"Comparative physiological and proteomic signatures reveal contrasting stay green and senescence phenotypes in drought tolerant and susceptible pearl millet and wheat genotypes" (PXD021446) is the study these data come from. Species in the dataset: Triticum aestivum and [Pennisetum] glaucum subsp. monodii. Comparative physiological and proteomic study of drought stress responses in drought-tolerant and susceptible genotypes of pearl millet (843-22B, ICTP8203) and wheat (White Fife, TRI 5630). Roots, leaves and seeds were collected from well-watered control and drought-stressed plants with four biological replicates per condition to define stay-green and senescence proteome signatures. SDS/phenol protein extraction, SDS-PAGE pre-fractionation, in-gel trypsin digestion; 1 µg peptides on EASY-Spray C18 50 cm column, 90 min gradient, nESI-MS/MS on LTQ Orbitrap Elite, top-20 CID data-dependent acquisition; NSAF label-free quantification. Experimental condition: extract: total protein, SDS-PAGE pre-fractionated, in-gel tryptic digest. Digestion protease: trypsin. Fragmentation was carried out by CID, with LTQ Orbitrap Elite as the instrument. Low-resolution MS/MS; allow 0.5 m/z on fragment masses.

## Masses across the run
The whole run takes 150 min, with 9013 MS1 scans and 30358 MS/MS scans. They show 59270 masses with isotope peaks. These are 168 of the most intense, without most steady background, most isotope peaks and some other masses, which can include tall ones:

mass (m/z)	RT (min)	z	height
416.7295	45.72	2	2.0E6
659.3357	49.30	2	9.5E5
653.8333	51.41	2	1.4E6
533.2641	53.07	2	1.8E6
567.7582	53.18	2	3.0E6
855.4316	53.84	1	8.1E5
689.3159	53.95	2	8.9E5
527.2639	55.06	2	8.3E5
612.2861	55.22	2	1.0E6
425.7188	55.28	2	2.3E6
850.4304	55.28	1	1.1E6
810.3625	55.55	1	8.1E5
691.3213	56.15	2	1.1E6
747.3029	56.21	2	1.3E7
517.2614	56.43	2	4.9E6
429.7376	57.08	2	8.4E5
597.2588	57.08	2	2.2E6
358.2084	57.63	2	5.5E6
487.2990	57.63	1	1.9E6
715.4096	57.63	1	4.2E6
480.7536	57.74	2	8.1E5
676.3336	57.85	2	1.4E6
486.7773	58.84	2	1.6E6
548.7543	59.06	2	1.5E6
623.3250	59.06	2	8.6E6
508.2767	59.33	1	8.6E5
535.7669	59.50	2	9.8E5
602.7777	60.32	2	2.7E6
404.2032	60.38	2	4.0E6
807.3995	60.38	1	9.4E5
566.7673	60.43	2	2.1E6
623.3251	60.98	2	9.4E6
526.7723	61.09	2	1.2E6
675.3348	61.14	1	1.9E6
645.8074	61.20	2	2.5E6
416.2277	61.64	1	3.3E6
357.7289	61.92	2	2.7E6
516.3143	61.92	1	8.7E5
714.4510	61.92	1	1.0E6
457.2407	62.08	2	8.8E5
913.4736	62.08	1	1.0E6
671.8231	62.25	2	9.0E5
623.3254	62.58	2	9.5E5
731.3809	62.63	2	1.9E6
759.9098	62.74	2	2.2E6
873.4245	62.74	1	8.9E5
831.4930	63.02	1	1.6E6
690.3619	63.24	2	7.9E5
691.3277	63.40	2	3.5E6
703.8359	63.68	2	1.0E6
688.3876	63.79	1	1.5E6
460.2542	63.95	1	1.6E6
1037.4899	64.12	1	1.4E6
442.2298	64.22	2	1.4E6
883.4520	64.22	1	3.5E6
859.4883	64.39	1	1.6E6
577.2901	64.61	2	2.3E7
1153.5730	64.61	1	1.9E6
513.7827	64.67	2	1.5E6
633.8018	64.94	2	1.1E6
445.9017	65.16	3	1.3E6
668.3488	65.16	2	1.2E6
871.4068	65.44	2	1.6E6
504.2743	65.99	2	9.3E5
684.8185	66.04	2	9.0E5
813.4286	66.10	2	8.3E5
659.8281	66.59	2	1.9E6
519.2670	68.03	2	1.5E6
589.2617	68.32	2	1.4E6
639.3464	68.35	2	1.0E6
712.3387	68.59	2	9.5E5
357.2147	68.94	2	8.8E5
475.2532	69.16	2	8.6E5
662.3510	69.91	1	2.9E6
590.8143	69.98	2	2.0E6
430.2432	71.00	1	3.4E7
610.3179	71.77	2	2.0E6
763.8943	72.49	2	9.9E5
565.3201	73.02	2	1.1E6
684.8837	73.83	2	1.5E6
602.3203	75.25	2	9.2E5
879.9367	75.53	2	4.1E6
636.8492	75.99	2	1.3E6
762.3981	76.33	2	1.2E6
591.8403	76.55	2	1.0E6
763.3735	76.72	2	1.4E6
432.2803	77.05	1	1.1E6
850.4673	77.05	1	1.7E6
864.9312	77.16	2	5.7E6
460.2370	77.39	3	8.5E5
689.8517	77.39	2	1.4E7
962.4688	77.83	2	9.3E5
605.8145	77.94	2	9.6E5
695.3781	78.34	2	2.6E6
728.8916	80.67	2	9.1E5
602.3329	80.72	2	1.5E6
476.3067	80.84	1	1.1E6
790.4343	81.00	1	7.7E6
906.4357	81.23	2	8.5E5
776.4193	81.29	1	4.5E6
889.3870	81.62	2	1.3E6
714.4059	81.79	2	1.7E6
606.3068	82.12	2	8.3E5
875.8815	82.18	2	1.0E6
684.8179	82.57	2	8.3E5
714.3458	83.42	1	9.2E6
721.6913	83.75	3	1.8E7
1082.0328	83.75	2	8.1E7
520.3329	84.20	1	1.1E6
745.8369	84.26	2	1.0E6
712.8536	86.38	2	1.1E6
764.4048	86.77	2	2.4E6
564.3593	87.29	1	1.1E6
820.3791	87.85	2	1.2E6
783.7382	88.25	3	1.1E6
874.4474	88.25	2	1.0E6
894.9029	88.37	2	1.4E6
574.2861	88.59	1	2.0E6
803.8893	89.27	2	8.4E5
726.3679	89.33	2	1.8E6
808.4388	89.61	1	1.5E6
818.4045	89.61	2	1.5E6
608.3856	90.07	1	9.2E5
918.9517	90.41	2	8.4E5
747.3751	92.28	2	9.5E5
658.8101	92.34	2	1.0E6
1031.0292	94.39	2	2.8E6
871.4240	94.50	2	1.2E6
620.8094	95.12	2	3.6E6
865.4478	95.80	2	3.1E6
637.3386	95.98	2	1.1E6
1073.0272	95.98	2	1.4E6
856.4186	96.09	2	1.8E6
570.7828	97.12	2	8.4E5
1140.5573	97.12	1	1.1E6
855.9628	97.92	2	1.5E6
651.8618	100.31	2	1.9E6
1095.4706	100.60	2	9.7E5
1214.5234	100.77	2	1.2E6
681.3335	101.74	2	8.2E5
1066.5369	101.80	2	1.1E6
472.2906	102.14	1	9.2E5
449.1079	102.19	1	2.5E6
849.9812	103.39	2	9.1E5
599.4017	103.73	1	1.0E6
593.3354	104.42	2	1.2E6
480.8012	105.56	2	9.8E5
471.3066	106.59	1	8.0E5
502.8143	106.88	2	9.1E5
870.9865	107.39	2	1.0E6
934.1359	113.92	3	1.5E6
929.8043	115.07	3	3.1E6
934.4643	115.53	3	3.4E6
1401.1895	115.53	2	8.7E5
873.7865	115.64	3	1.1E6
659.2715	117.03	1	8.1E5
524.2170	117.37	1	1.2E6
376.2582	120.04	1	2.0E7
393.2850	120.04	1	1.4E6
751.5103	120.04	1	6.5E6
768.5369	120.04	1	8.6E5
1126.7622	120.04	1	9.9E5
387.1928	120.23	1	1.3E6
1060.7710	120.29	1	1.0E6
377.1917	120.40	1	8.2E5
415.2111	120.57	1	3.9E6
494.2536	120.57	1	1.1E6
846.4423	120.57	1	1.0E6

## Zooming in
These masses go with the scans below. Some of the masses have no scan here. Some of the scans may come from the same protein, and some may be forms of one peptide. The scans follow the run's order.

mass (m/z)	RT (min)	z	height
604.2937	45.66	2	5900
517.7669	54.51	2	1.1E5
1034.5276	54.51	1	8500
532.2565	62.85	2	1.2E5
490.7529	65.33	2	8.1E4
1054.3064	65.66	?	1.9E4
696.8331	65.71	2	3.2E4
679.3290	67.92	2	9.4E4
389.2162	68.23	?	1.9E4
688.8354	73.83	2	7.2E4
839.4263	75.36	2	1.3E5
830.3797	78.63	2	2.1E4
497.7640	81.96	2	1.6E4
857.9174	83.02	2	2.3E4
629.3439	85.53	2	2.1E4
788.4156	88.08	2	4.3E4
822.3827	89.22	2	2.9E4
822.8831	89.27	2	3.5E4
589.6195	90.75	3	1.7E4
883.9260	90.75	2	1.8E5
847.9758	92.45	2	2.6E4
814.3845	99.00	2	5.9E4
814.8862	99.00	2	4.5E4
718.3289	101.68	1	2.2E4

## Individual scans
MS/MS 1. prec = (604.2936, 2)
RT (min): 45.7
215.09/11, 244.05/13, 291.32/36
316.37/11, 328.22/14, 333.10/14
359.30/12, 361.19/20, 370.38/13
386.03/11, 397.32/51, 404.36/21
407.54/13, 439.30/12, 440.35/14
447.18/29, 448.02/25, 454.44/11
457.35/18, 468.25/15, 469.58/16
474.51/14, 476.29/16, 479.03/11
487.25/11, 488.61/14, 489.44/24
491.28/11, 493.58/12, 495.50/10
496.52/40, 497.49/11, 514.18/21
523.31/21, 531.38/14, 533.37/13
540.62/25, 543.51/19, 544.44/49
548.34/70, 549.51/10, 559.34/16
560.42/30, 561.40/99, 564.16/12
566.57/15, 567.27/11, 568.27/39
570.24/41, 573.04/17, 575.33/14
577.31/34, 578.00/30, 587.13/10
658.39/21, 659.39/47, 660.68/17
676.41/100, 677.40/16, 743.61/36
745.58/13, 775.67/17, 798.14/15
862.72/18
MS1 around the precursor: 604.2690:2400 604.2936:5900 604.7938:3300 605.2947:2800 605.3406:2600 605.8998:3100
Assigned peaks: 676.41 [y7], 548.34 [y6], 496.52 [y10^2], 291.32 [y3], 447.18 [y5], 514.18 [b5-H2O], 677.40 [y7 13C], 328.22 [b3-H2O], 549.51 [y6 13C]
Best hit: ESESVQTGVGSK [0.95]

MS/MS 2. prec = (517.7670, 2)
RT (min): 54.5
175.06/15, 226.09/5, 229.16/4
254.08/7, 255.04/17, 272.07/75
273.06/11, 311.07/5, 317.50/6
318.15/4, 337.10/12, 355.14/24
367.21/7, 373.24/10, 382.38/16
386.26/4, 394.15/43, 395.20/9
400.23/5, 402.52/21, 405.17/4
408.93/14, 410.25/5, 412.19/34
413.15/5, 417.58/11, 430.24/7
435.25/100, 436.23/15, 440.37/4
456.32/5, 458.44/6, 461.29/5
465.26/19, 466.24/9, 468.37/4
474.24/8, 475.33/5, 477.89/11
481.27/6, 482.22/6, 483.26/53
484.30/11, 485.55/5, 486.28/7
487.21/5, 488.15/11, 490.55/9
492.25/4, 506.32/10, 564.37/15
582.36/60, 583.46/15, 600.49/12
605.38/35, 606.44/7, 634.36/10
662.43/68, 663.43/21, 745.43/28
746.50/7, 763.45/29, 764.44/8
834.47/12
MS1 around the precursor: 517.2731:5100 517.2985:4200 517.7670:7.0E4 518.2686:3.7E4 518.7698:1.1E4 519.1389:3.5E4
Assigned peaks: 435.25 [y3], 272.07 [b3 or y2], 662.43 [y6], 582.36 [b7-H2O], 605.38 [y5], 412.19 [b5-H2O], 763.45 [y7 or b8], 745.43 [b8-H2O or y7-H2O], 355.14 [b4-H2O], 663.43 [y6 13C], 382.38 [y7^2], 436.23 [y3 13C], 583.46 [b7-H2O 13C], 175.06 [y1], 834.47 [y8], 600.49 [b7], 488.15 [y4-H2O], 506.32 [y4], 373.24 [b4], 430.24 [b5], 606.44 [y5 13C], 413.15 [b5-H2O 13C]
Best hit: EAATGVAYPR [0.99]

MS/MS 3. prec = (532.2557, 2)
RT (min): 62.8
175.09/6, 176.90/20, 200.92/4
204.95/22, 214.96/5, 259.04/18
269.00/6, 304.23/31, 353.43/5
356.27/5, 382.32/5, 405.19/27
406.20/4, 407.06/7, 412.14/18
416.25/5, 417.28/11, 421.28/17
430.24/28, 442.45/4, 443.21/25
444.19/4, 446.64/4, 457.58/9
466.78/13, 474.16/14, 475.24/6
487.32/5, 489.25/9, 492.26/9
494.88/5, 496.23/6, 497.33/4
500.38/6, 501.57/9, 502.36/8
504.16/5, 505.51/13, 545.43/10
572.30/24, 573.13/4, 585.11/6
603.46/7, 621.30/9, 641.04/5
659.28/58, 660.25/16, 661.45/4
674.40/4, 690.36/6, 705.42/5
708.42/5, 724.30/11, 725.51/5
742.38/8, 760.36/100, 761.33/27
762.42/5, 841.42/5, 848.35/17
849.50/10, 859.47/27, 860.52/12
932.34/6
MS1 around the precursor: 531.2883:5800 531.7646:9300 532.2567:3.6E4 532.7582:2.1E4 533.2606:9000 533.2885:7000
Assigned peaks: 760.36 [y7], 659.28 [y6], 304.23 [b3], 430.24 [y8^2], 859.47 [y8], 405.19 [b4], 761.33 [y7 13C], 443.21 [y4], 572.30 [y5], 660.25 [y6 13C], 474.16 [b5-H2O], 466.78 [b9^2], 860.52 [y8 13C], 492.26 [b5], 621.30 [b6], 742.38 [y7-H2O], 932.34 [b9], 475.24 [b5-H2O 13C], 690.36 [b7-H2O], 356.27 [y3], 708.42 [b7], 841.42 [y8-H2O], 406.20 [b4 13C], 444.19 [y4 13C], 573.13 [y5 13C]
Best hit: GFVTSESSHL [0.99]

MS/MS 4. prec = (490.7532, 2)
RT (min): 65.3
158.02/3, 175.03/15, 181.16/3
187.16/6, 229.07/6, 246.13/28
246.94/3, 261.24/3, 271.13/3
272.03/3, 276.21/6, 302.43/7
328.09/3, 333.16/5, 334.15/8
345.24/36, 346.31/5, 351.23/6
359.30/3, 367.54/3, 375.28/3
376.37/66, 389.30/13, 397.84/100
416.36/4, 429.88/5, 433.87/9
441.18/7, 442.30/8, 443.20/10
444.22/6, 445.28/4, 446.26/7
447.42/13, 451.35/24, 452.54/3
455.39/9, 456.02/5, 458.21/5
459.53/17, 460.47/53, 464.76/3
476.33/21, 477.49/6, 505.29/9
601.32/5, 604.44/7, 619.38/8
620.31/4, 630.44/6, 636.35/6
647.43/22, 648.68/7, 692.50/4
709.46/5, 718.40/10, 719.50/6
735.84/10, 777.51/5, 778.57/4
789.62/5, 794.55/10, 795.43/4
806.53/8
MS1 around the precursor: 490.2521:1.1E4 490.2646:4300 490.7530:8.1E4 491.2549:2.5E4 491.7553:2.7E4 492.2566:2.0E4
Assigned peaks: 397.84 [y6^2], 345.24 [y3], 246.13 [y2], 647.43 [y5], 476.33 [y4], 175.03 [y1], 794.55 [y6], 718.40 [b6-NH3], 505.29 [b4], 455.39 [y7^2], 619.38 [b5-NH3], 334.15 [b3], 806.53 [b7], 630.44 [y5-NH3], 636.35 [b5], 187.16 [b2], 477.49 [y4 13C], 777.51 [y6-NH3], 620.31 [b5-NH3 13C], 795.43 [y6 13C]
Best hit: ADFK[Carbamyl]MVAR [0.90]

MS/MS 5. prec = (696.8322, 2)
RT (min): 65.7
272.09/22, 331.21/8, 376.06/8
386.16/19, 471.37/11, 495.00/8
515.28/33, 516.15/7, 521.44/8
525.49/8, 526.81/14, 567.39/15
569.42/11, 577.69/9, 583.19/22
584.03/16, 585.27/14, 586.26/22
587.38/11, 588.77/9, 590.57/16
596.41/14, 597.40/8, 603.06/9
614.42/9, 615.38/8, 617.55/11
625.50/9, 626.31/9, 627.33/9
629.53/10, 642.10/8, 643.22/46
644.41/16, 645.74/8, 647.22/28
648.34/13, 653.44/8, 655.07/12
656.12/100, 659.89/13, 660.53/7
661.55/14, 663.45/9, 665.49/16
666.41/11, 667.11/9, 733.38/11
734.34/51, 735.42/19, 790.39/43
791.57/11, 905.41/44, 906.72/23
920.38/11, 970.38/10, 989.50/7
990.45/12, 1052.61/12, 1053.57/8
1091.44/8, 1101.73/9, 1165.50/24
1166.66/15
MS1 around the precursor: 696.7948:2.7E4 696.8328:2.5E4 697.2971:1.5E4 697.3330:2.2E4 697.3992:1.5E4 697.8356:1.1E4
Assigned peaks: 643.22 [y5], 905.41 [y7], 790.39 [y6], 515.28 [y4], 1165.50 [y9], 272.09 [y2], 586.26 [b5-NH3], 386.16 [y3], 644.41 [y5 13C], 1166.66 [y9 13C], 526.81 [y8^2], 990.45 [b8-NH3], 733.38 [b6-NH3], 791.57 [y6 13C], 626.31 [y5-NH3], 516.15 [y4 13C], 989.50 [b8-H2O]
Best hit: QVLM[Oxidation]DFQENPR [0.99]

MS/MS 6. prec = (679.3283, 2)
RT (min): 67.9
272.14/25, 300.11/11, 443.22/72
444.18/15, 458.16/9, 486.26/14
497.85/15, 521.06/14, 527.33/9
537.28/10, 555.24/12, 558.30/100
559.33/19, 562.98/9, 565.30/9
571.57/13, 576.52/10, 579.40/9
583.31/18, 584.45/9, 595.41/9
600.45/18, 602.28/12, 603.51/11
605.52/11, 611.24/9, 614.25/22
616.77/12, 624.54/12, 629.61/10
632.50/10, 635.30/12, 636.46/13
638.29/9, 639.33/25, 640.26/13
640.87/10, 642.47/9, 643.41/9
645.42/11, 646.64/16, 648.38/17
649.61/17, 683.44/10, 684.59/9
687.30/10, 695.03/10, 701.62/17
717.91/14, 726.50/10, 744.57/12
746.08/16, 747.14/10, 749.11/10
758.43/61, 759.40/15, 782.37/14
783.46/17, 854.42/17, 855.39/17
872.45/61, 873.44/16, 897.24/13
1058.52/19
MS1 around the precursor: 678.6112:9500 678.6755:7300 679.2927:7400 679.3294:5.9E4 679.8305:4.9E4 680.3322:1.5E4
Assigned peaks: 558.30 [y5], 443.22 [y4], 758.43 [y7], 872.45 [y8], 639.33 [y6-H2O], 272.14 [y2 or a3], 559.33 [y5 13C], 1058.52 [y9], 600.45 [b5], 583.31 [b5-NH3], 855.39 [y8-NH3], 854.42 [y8-H2O], 873.44 [y8 13C], 759.40 [y7 13C], 444.18 [y4 13C], 782.37 [b7-H2O], 486.26 [b4], 640.26 [y6-H2O 13C], 300.11 [b3], 683.44 [b6-H2O]
Best hit: LGEWNTVDGNPR [0.99]

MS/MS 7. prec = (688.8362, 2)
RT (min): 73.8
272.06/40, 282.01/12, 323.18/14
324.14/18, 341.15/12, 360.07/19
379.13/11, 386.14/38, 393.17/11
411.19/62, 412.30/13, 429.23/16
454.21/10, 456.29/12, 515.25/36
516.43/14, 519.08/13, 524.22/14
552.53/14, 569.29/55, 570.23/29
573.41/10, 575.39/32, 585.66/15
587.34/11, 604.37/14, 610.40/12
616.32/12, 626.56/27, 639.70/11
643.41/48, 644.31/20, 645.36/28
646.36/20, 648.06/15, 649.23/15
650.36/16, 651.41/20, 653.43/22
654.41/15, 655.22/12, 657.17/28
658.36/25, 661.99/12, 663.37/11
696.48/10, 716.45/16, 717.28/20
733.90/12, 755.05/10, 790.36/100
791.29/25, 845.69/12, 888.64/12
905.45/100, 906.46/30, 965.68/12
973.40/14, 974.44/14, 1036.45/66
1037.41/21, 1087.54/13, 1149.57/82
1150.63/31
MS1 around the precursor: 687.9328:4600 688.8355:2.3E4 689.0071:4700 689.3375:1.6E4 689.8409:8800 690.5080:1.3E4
Relative to scan 5, this peptide measures about 15.99 Da lighter. The peaks in common include scan 5's y2, y3, y4, y5, y6 and y7. Shifted by that mass: scan 5's y9 to 1149.57.
Assigned peaks: 790.36 [y6], 905.45 [y7], 1149.57 [y9], 1036.45 [y8], 569.29 [b5-H2O], 643.41 [y5], 272.06 [y2], 386.14 [y3], 515.25 [y4], 575.39 [y9^2], 1150.63 [y9 13C], 906.46 [y7 13C], 791.29 [y6 13C], 1037.41 [y8 13C], 717.28 [b6-NH3], 644.31 [y5 13C], 324.14 [b3-NH3], 973.40 [b8-H2O], 323.18 [b3-H2O], 516.43 [y4 13C], 1087.54 [b9-H2O], 341.15 [b3], 587.34 [b5], 454.21 [b4-H2O]
Best hit: QVLMDFQENPR [0.99]

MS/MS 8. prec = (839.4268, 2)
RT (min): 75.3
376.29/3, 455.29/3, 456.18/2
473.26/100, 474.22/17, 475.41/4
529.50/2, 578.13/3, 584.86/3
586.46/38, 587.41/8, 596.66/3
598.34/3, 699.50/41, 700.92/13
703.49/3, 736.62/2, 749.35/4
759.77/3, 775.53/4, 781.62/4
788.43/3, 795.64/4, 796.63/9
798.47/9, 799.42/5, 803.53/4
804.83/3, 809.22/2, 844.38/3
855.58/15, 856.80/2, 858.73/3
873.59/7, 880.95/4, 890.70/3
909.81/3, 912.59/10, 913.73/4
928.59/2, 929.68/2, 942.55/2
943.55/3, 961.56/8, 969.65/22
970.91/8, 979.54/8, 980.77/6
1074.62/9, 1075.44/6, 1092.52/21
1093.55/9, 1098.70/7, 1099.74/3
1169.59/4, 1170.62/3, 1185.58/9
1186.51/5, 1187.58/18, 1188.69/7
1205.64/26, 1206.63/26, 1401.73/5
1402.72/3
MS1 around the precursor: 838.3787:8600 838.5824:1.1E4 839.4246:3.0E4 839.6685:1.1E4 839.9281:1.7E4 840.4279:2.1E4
Assigned peaks: 473.26 [y5], 699.50 [y7], 586.46 [y6], 1205.64 [b12], 969.65 [y11], 1092.52 [b11], 1187.58 [b12-H2O], 474.22 [y5 13C], 855.58 [y9], 912.59 [y10], 798.47 [y8], 1093.55 [b11 13C], 1185.58 [y13], 1074.62 [b11-H2O], 961.56 [b10-H2O], 587.41 [y6 13C], 979.54 [b10], 1188.69 [b12-H2O 13C], 1098.70 [y12], 1075.44 [b11-H2O 13C], 799.42 [y8 13C], 1401.73 [y15], 1186.51 [y13 13C], 781.62 [y8-NH3], 913.73 [y10 13C], 1099.74 [y12 13C], 455.29 [y5-H2O], 376.29 [y4], 1402.72 [y15 13C]
Best hit: YLSESEGGGVLLPSGGR [0.99]

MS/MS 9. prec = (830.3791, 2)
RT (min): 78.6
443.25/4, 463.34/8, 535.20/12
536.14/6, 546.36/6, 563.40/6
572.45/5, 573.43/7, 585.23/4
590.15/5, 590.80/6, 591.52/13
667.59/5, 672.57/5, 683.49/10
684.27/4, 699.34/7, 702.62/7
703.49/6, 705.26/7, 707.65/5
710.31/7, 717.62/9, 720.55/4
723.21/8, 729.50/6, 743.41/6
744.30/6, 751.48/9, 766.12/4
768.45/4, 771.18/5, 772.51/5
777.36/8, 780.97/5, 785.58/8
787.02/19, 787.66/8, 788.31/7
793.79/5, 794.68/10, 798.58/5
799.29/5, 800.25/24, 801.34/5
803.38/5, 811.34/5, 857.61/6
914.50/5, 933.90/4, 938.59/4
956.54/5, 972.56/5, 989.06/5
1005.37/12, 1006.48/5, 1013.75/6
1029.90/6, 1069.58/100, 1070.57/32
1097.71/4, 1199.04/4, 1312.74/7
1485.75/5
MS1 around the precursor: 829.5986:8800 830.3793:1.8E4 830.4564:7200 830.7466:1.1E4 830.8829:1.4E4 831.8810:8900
Assigned peaks: 1069.58 [y8], 1070.57 [y8 13C], 591.52 [b5], 535.20 [y8^2], 463.34 [b4], 785.58 [b7-H2O], 710.31 [y5], 573.43 [b5-H2O], 1312.74 [y10], 857.61 [y6], 546.36 [y4-NH3], 972.56 [y7], 803.38 [b7], 1485.75 [b12], 1097.71 [b9]
Best hit: AYLDQPDFM[Oxidation]QM[Oxidation]LR [0.99]

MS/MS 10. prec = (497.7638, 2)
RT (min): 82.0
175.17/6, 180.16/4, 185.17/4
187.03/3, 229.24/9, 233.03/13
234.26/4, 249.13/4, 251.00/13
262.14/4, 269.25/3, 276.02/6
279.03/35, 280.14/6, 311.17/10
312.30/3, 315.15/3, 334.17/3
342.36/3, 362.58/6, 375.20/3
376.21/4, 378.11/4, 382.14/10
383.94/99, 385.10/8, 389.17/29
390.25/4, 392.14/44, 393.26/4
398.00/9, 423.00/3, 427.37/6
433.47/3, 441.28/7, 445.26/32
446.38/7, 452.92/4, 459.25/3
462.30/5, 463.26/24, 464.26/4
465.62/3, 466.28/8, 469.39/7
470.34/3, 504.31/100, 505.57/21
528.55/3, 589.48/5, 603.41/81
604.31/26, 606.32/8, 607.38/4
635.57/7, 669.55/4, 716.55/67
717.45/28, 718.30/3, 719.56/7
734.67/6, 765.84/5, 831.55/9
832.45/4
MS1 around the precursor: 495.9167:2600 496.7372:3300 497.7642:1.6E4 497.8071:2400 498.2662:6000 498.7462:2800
Assigned peaks: 504.31 [y4], 603.41 [y5], 716.55 [y6], 392.14 [b3], 279.03 [b2], 389.17 [y3], 717.45 [y6 13C], 604.31 [y5 13C], 463.26 [a4], 251.00 [a2], 831.55 [y7], 606.32 [b5], 175.17 [y1], 390.25 [y3 13C], 832.45 [y7 13C], 393.26 [b3 13C]
Best hit: YDLVDLTR [0.99]

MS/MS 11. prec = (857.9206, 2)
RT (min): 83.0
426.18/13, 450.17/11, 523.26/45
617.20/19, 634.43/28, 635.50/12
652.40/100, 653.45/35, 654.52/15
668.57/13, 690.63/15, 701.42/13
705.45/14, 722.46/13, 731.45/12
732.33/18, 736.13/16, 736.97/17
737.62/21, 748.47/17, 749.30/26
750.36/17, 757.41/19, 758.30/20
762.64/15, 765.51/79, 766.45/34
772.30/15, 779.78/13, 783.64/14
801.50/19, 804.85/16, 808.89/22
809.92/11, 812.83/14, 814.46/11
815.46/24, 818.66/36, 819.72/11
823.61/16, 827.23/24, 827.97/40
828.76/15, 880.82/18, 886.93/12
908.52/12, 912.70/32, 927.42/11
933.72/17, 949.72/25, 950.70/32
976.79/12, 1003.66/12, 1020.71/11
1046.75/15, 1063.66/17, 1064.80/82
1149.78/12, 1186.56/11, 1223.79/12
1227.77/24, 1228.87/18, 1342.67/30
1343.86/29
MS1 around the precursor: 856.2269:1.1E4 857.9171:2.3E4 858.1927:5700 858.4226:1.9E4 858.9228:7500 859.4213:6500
Assigned peaks: 652.40 [y5], 1064.80 [y9], 765.51 [y6], 523.26 [y4], 653.45 [y5 13C], 950.70 [b8], 1342.67 [y11], 1343.86 [y11 13C], 634.43 [b5-NH3 or y5-H2O], 749.30 [b6-NH3], 949.72 [y8], 1227.77 [y10], 1228.87 [y10 13C], 748.47 [b6-H2O or y6-NH3], 1063.66 [b9], 1046.75 [y9-H2O or b9-NH3]
Best hit: NSK[Carbamyl]DYDIAIETFQK [0.75]; [Carbamyl]-NSKDYDIAIETFQK [0.15]
Same sequence; the site is what is uncertain.

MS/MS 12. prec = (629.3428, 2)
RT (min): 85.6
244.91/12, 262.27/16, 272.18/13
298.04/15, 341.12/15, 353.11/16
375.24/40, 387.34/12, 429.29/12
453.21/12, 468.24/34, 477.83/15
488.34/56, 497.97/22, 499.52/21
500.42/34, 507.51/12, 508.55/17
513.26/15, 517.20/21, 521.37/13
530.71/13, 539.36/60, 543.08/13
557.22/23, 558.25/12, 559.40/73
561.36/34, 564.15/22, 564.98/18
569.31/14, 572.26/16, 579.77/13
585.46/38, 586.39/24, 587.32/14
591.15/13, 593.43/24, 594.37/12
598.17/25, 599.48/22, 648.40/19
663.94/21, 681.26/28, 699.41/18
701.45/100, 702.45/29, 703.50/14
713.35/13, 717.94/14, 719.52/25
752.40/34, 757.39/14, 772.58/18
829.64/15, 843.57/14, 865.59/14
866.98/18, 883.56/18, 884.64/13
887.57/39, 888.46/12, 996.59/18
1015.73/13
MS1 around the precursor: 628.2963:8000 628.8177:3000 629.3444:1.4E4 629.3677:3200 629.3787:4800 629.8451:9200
Assigned peaks: 701.45 [y7], 559.40 [y5], 539.36 [b5-H2O], 488.34 [y4], 375.24 [y3], 887.57 [y9], 752.40 [b8-H2O], 468.24 [b4-H2O], 702.45 [y7 13C], 681.26 [b7-H2O], 557.22 [b5], 996.59 [b10], 699.41 [b7], 772.58 [y8], 883.56 [b9], 508.55 [y10^2], 262.27 [y2], 353.11 [b3-H2O], 884.64 [b9 13C], 888.46 [y9 13C]
Best hit: ELQDAAAALLSR [0.99]

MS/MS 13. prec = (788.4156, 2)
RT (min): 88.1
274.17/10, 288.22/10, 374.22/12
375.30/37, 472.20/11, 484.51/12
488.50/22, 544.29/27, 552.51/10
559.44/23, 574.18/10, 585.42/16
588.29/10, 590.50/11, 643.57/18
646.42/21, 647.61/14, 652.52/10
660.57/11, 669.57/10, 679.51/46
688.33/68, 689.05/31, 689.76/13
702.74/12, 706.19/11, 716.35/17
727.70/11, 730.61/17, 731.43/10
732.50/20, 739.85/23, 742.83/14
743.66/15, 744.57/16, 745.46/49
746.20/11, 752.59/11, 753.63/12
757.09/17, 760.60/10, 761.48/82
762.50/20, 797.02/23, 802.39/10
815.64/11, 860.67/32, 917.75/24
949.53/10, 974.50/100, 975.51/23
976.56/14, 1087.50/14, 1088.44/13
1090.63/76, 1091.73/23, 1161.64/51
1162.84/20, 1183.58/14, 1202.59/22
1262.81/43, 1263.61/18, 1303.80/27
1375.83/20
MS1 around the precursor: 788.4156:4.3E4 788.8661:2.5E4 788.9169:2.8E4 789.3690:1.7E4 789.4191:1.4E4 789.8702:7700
Assigned peaks: 761.48 [y7], 1090.63 [y10], 688.33 [y13^2], 1161.64 [y11], 679.51 [y13-H2O^2], 1262.81 [y12], 375.30 [y3], 860.67 [y8], 559.44 [y5], 1091.73 [y10 13C], 488.50 [y4 or y9^2], 646.42 [y6], 762.50 [y7 13C], 1375.83 [y13], 1263.61 [y12 13C], 716.35 [b7], 1183.58 [b12-H2O], 288.22 [y2]
Best hit: TVLTADDVDSALSLR [0.99]

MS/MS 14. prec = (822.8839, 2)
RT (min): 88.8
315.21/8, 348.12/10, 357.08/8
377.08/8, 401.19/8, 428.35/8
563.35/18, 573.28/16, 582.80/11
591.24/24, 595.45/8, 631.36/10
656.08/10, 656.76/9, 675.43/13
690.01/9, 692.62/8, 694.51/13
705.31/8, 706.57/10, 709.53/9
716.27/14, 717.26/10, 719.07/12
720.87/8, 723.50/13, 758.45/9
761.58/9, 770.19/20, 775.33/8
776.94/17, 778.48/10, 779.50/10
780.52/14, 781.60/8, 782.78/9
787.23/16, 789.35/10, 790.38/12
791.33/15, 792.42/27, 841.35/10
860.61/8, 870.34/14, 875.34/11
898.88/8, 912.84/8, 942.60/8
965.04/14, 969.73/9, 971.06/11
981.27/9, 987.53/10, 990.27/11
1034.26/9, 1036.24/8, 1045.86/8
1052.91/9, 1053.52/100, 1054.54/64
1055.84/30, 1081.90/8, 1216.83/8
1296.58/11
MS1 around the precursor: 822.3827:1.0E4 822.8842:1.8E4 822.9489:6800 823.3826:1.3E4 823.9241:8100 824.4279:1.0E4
Assigned peaks: 1053.52 [y8], 1054.54 [y8 13C], 591.24 [b5], 563.35 [y4], 573.28 [b5-H2O], 694.51 [y5], 1296.58 [y10], 841.35 [y6], 348.12 [b3], 705.31 [y11^2]
Best hit: AYLDQPDFMQM[Oxidation]LR picked at isotope +1 [0.90]; AYLDQPDFM[Oxidation]QMLR picked at isotope +1 [0.05]
Same sequence; the site is what is uncertain.

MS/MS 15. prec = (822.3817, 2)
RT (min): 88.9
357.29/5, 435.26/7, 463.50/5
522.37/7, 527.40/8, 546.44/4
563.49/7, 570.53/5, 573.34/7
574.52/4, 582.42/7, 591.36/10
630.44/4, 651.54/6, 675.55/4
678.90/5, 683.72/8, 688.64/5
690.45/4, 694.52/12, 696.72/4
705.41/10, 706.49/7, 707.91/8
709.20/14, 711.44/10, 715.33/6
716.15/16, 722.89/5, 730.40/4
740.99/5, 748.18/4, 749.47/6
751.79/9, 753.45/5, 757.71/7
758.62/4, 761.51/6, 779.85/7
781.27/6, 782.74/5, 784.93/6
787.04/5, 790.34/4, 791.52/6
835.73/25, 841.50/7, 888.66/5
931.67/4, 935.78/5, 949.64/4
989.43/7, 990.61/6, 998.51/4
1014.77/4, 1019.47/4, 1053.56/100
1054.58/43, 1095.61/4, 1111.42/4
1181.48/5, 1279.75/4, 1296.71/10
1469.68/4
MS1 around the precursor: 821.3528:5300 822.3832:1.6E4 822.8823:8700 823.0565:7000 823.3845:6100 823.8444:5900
Relative to scan 9, the neutral mass is about 15.99 Da lighter. Shared peaks include that scan's b5. Moved by the same mass, divided by the ion's charge: scan 9's b12 to 1469.68, y5 to 694.52, y6 to 841.50, y8 to 1053.56, y8^2 to 527.40.
Assigned peaks: 1053.56 [y8], 1054.58 [y8 13C], 694.52 [y5], 1296.71 [y10], 705.41 [y11^2], 591.36 [b5], 527.40 [y8^2], 841.50 [y6], 573.34 [b5-H2O], 787.04 [y12^2], 1469.68 [b12], 546.44 [y4-NH3]
Best hit: AYLDQPDFMQM[Oxidation]LR [0.95]; AYLDQPDFM[Oxidation]QMLR [0.05]
Same sequence; the site is what is uncertain.

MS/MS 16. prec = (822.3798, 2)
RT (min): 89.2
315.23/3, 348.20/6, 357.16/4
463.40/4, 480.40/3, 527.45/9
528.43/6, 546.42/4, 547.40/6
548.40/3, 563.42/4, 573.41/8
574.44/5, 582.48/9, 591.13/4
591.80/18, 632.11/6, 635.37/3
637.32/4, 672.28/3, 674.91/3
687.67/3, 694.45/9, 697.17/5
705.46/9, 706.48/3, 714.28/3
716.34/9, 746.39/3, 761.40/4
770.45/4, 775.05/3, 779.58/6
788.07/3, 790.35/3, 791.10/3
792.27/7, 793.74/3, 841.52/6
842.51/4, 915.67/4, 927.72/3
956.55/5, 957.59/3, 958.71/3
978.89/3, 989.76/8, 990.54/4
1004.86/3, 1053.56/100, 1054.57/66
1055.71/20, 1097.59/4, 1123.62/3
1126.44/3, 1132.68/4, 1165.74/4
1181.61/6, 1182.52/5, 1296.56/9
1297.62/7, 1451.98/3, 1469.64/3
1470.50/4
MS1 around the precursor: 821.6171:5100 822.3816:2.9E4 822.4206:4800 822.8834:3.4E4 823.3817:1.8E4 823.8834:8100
Same precursor as scan 15 and at about the same time. A modification may sit on another residue here, which would move the fragments between the two sites. Recurring here: scan 15's b12, y5, y6, y8, y8^2, y10 and y11^2.
Assigned peaks: 1053.56 [y8], 1054.57 [y8 13C], 1296.56 [y10], 527.45 [y8^2], 582.48 [y9-H2O^2], 694.45 [y5], 705.46 [y11^2], 573.41 [b5-H2O], 1297.62 [y10 13C], 1181.61 [y9], 547.40 [y4], 348.20 [b3], 841.52 [y6], 956.55 [y7], 1182.52 [y9 13C], 463.40 [b4], 1097.59 [b9], 842.51 [y6 13C], 563.42 [a5], 548.40 [y4 13C], 1469.64 [b12], 957.59 [y7 13C]
Best hit: AYLDQPDFM[Oxidation]QMLR [0.90]; AYLDQPDFMQM[Oxidation]LR [0.10]
Same sequence; the site is what is uncertain.

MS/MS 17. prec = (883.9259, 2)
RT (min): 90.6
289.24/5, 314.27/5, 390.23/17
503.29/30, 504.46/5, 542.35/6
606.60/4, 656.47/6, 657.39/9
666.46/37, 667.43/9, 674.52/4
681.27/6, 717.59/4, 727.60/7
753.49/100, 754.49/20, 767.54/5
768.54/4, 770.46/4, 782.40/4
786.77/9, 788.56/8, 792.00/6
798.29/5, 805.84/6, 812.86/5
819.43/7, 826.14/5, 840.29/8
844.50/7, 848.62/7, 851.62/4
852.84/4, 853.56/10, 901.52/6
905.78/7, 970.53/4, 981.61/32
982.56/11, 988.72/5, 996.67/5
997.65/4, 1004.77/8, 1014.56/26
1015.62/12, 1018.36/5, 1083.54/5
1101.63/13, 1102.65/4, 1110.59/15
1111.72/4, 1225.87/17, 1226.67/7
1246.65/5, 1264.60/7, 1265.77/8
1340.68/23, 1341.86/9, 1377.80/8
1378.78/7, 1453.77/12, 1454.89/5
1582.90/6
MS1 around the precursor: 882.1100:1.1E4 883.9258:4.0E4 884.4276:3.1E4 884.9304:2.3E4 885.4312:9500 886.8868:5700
Assigned peaks: 753.49 [y6], 666.46 [y5], 981.61 [y8], 503.29 [y4], 1014.56 [b9], 1340.68 [y11], 754.49 [y6 13C], 390.23 [y3], 1110.59 [y9], 1101.63 [b10], 1453.77 [y12], 1015.62 [b9 13C], 982.56 [y8 13C], 667.43 [y5 13C], 1341.86 [y11 13C], 657.39 [b6], 1377.80 [b12], 1264.60 [b11], 727.60 [y12^2], 1378.78 [b12 13C], 792.00 [y13^2], 901.52 [b8], 542.35 [b5], 1582.90 [y13], 1246.65 [b11-H2O], 1083.54 [b10-H2O], 996.67 [b9-H2O], 289.24 [y2], 1454.89 [y12 13C], 314.27 [b3], 504.46 [y4 13C], 1111.72 [y9 13C], 1102.65 [b10 13C]
Best hit: ALELDDEDISYLTNR [0.99]

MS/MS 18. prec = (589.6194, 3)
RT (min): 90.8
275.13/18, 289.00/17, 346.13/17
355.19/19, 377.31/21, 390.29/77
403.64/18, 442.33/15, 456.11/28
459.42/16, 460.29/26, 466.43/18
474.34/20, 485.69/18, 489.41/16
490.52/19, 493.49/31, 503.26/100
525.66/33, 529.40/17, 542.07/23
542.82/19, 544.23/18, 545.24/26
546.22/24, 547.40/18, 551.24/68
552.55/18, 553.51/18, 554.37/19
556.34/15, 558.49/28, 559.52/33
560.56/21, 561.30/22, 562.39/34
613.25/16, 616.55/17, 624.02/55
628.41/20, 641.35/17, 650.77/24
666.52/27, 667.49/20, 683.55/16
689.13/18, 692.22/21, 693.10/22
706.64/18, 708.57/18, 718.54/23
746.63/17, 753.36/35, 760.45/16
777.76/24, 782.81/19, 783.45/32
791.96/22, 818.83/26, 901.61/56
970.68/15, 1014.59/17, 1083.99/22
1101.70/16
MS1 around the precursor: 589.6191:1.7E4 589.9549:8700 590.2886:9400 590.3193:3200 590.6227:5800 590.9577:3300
The same neutral mass as scan 17, in a different charge state and at about the same time. The peaks in common include that scan's b9, b10, y2, y3, y4, y5, y6 and y13^2.
Assigned peaks: 503.26 [y4], 390.29 [y3], 551.24 [b10^2], 901.61 [b8], 624.02 [b11-H2O^2], 753.36 [y6], 666.52 [y5], 791.96 [y13^2], 289.00 [y2], 1014.59 [b9], 1101.70 [b10], 613.25 [y10^2]
Best hit: ALELDDEDISYLTNR [0.99]

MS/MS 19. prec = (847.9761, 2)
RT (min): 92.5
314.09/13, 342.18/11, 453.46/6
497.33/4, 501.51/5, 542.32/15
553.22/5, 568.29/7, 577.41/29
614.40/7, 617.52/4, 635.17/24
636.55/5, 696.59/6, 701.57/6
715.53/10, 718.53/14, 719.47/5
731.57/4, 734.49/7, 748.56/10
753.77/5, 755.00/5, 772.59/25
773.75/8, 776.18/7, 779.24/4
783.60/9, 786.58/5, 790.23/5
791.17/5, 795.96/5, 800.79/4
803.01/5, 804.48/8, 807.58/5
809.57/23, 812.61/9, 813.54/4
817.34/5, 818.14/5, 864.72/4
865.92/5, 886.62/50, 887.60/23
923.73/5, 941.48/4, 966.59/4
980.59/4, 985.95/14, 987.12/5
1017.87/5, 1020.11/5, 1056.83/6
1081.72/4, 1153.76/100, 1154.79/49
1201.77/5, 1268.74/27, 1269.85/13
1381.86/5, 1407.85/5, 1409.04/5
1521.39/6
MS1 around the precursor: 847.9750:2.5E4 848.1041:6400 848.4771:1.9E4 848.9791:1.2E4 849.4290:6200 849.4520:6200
Assigned peaks: 1153.76 [y11], 886.62 [y8], 1154.79 [y11 13C], 577.41 [y11^2], 1268.74 [y12], 772.59 [y7], 635.17 [y12^2], 887.60 [y8 13C], 809.57 [b8], 542.32 [b5], 1269.85 [y12 13C], 314.09 [b3], 715.53 [y6], 812.61 [y15^2], 773.75 [y7 13C], 614.40 [y5], 1056.83 [y10], 501.51 [y4], 1381.86 [y13], 1407.85 [b14], 1409.04 [b14 13C], 980.59 [b10], 1081.72 [b11]
Best hit: AELLDPAVNGTLNVLR [0.99]

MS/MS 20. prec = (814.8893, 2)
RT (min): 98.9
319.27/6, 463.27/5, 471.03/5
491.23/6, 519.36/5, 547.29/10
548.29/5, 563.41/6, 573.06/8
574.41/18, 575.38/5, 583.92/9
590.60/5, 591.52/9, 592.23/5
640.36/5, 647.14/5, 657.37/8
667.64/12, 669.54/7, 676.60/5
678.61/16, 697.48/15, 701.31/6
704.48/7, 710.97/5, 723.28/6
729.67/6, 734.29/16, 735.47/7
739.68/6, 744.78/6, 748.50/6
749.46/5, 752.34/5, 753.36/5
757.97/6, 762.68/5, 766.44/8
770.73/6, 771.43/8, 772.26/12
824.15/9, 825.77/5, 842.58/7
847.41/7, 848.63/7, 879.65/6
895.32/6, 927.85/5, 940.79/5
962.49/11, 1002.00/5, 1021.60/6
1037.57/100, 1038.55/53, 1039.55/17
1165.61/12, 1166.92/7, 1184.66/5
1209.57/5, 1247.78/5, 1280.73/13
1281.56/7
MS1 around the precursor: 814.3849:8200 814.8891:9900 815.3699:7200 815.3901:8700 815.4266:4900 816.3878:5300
Assigned peaks: 1037.57 [y8], 1038.55 [y8 13C], 574.41 [b5-NH3], 678.61 [y5], 697.48 [y11^2], 1280.73 [y10], 1165.61 [y9], 547.29 [y4], 591.52 [b5], 1281.56 [y10 13C], 563.41 [a5], 1209.57 [b10], 575.38 [b5-NH3 13C], 519.36 [y8^2], 463.27 [b4]
Best hit: AYLDQPDFMQMLR picked at isotope +1 [0.99]

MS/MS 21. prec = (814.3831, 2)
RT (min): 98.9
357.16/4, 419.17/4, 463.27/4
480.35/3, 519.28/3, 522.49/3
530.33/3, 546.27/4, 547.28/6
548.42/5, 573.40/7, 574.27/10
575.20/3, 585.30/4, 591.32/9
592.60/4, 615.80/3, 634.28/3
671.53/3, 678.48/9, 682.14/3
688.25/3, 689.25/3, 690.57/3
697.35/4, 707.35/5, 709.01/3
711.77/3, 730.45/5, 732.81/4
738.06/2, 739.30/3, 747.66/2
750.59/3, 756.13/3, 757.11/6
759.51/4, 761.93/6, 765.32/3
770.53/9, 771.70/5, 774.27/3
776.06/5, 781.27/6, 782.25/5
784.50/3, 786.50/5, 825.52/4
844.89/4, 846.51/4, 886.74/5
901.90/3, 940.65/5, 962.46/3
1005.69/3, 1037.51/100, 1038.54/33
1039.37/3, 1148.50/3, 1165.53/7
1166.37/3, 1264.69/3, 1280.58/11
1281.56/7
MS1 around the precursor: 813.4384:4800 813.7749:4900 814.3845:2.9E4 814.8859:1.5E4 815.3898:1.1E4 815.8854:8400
Compared with scan 16, this peptide measures about 15.99 Da lighter. The peaks in common include scan 16's b4 and y4. Moved by the same mass, divided by the ion's charge: that scan's y5 to 678.48, y6 to 825.52, y8 to 1037.51, y8^2 to 519.28, y9 to 1165.53.
Assigned peaks: 1037.51 [y8], 1038.54 [y8 13C], 1280.58 [y10], 574.27 [b5-NH3], 678.48 [y5], 591.32 [b5], 1165.53 [y9], 1281.56 [y10 13C], 547.28 [y4], 419.17 [y3], 463.27 [b4], 697.35 [y11^2], 825.52 [y6], 1148.50 [y9-NH3], 688.25 [b6], 1166.37 [y9 13C], 519.28 [y8^2], 575.20 [b5-NH3 13C], 530.33 [y4-NH3]
Best hit: AYLDQPDFMQMLR [0.99]

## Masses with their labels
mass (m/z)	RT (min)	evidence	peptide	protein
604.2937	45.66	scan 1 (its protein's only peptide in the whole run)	ESESVQTGVGSK	C3H1-type domain-containing protein (A0A3B6SQC6) (rests on one peptide)
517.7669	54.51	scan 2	EAATGVAYPR	Xyloglucan endotransglucosylase/hydrolase (A0A3B6TWF8)
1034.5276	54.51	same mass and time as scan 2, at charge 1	EAATGVAYPR	Xyloglucan endotransglucosylase/hydrolase (A0A3B6TWF8)
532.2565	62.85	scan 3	GFVTSESSHL	NAD-dependent epimerase/dehydratase domain-containing protein (A0A9R1K8P6)
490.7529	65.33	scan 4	ADFK[Carbamyl]MVAR	HOP
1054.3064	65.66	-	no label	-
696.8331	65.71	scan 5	QVLM[Oxidation]DFQENPR	HOP
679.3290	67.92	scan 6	LGEWNTVDGNPR	Alpha-N-acetylglucosaminidase (A0A3B6KN42)
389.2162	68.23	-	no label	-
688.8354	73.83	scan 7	QVLMDFQENPR	HOP
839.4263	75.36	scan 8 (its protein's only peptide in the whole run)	YLSESEGGGVLLPSGGR	AB hydrolase-1 domain-containing protein (A0A9R1MYC6) (rests on one peptide)
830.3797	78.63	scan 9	AYLDQPDFM[Oxidation]QM[Oxidation]LR	HOP
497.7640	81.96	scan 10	YDLVDLTR	Alpha-N-acetylglucosaminidase (A0A3B6KN42)
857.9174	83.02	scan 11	NSK[Carbamyl]DYDIAIETFQK (site uncertain)	HOP
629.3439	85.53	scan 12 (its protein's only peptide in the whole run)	ELQDAAAALLSR	TMPIT-like protein (A0A9R1LW28) (rests on one peptide)
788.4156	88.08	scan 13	TVLTADDVDSALSLR	TATA box binding protein associated factor (TAF) histone-like fold domain-containing protein (A0A9R1D819)
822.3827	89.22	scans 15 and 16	AYLDQPDFMQM[Oxidation]LR (site uncertain)	HOP
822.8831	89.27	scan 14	AYLDQPDFMQM[Oxidation]LR picked at isotope +1 (site uncertain)	HOP
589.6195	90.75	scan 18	ALELDDEDISYLTNR	HOP
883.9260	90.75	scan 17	ALELDDEDISYLTNR	HOP
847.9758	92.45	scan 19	AELLDPAVNGTLNVLR	NAD-dependent epimerase/dehydratase domain-containing protein (A0A9R1K8P6)
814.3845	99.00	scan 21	AYLDQPDFMQMLR	HOP
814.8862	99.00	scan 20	AYLDQPDFMQMLR picked at isotope +1	HOP
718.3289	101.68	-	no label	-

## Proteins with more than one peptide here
- Scans 3 and 19: 2 peptides of NAD-dependent epimerase/dehydratase domain-containing protein (CFC21_054083, A0A9R1K8P6, Triticum aestivum). These scans cover residues 98-113 and 321-330 of its 330 residues.
- Scans 4, 5, 7, 9, 11, 14, 15, 16, 17, 18, 20 and 21: 5 peptides of Hsp70-Hsp90 organizing protein (HOP, F8RP11, Triticum aestivum). These scans cover residues 153-165, 279-293, 322-329, 344-357 and 544-554 of its 581 residues.
- Scans 6 and 10: 2 peptides of Alpha-N-acetylglucosaminidase (LOC123105119, A0A3B6KN42, Triticum aestivum). These scans cover residues 320-331 and 653-660 of its 835 residues.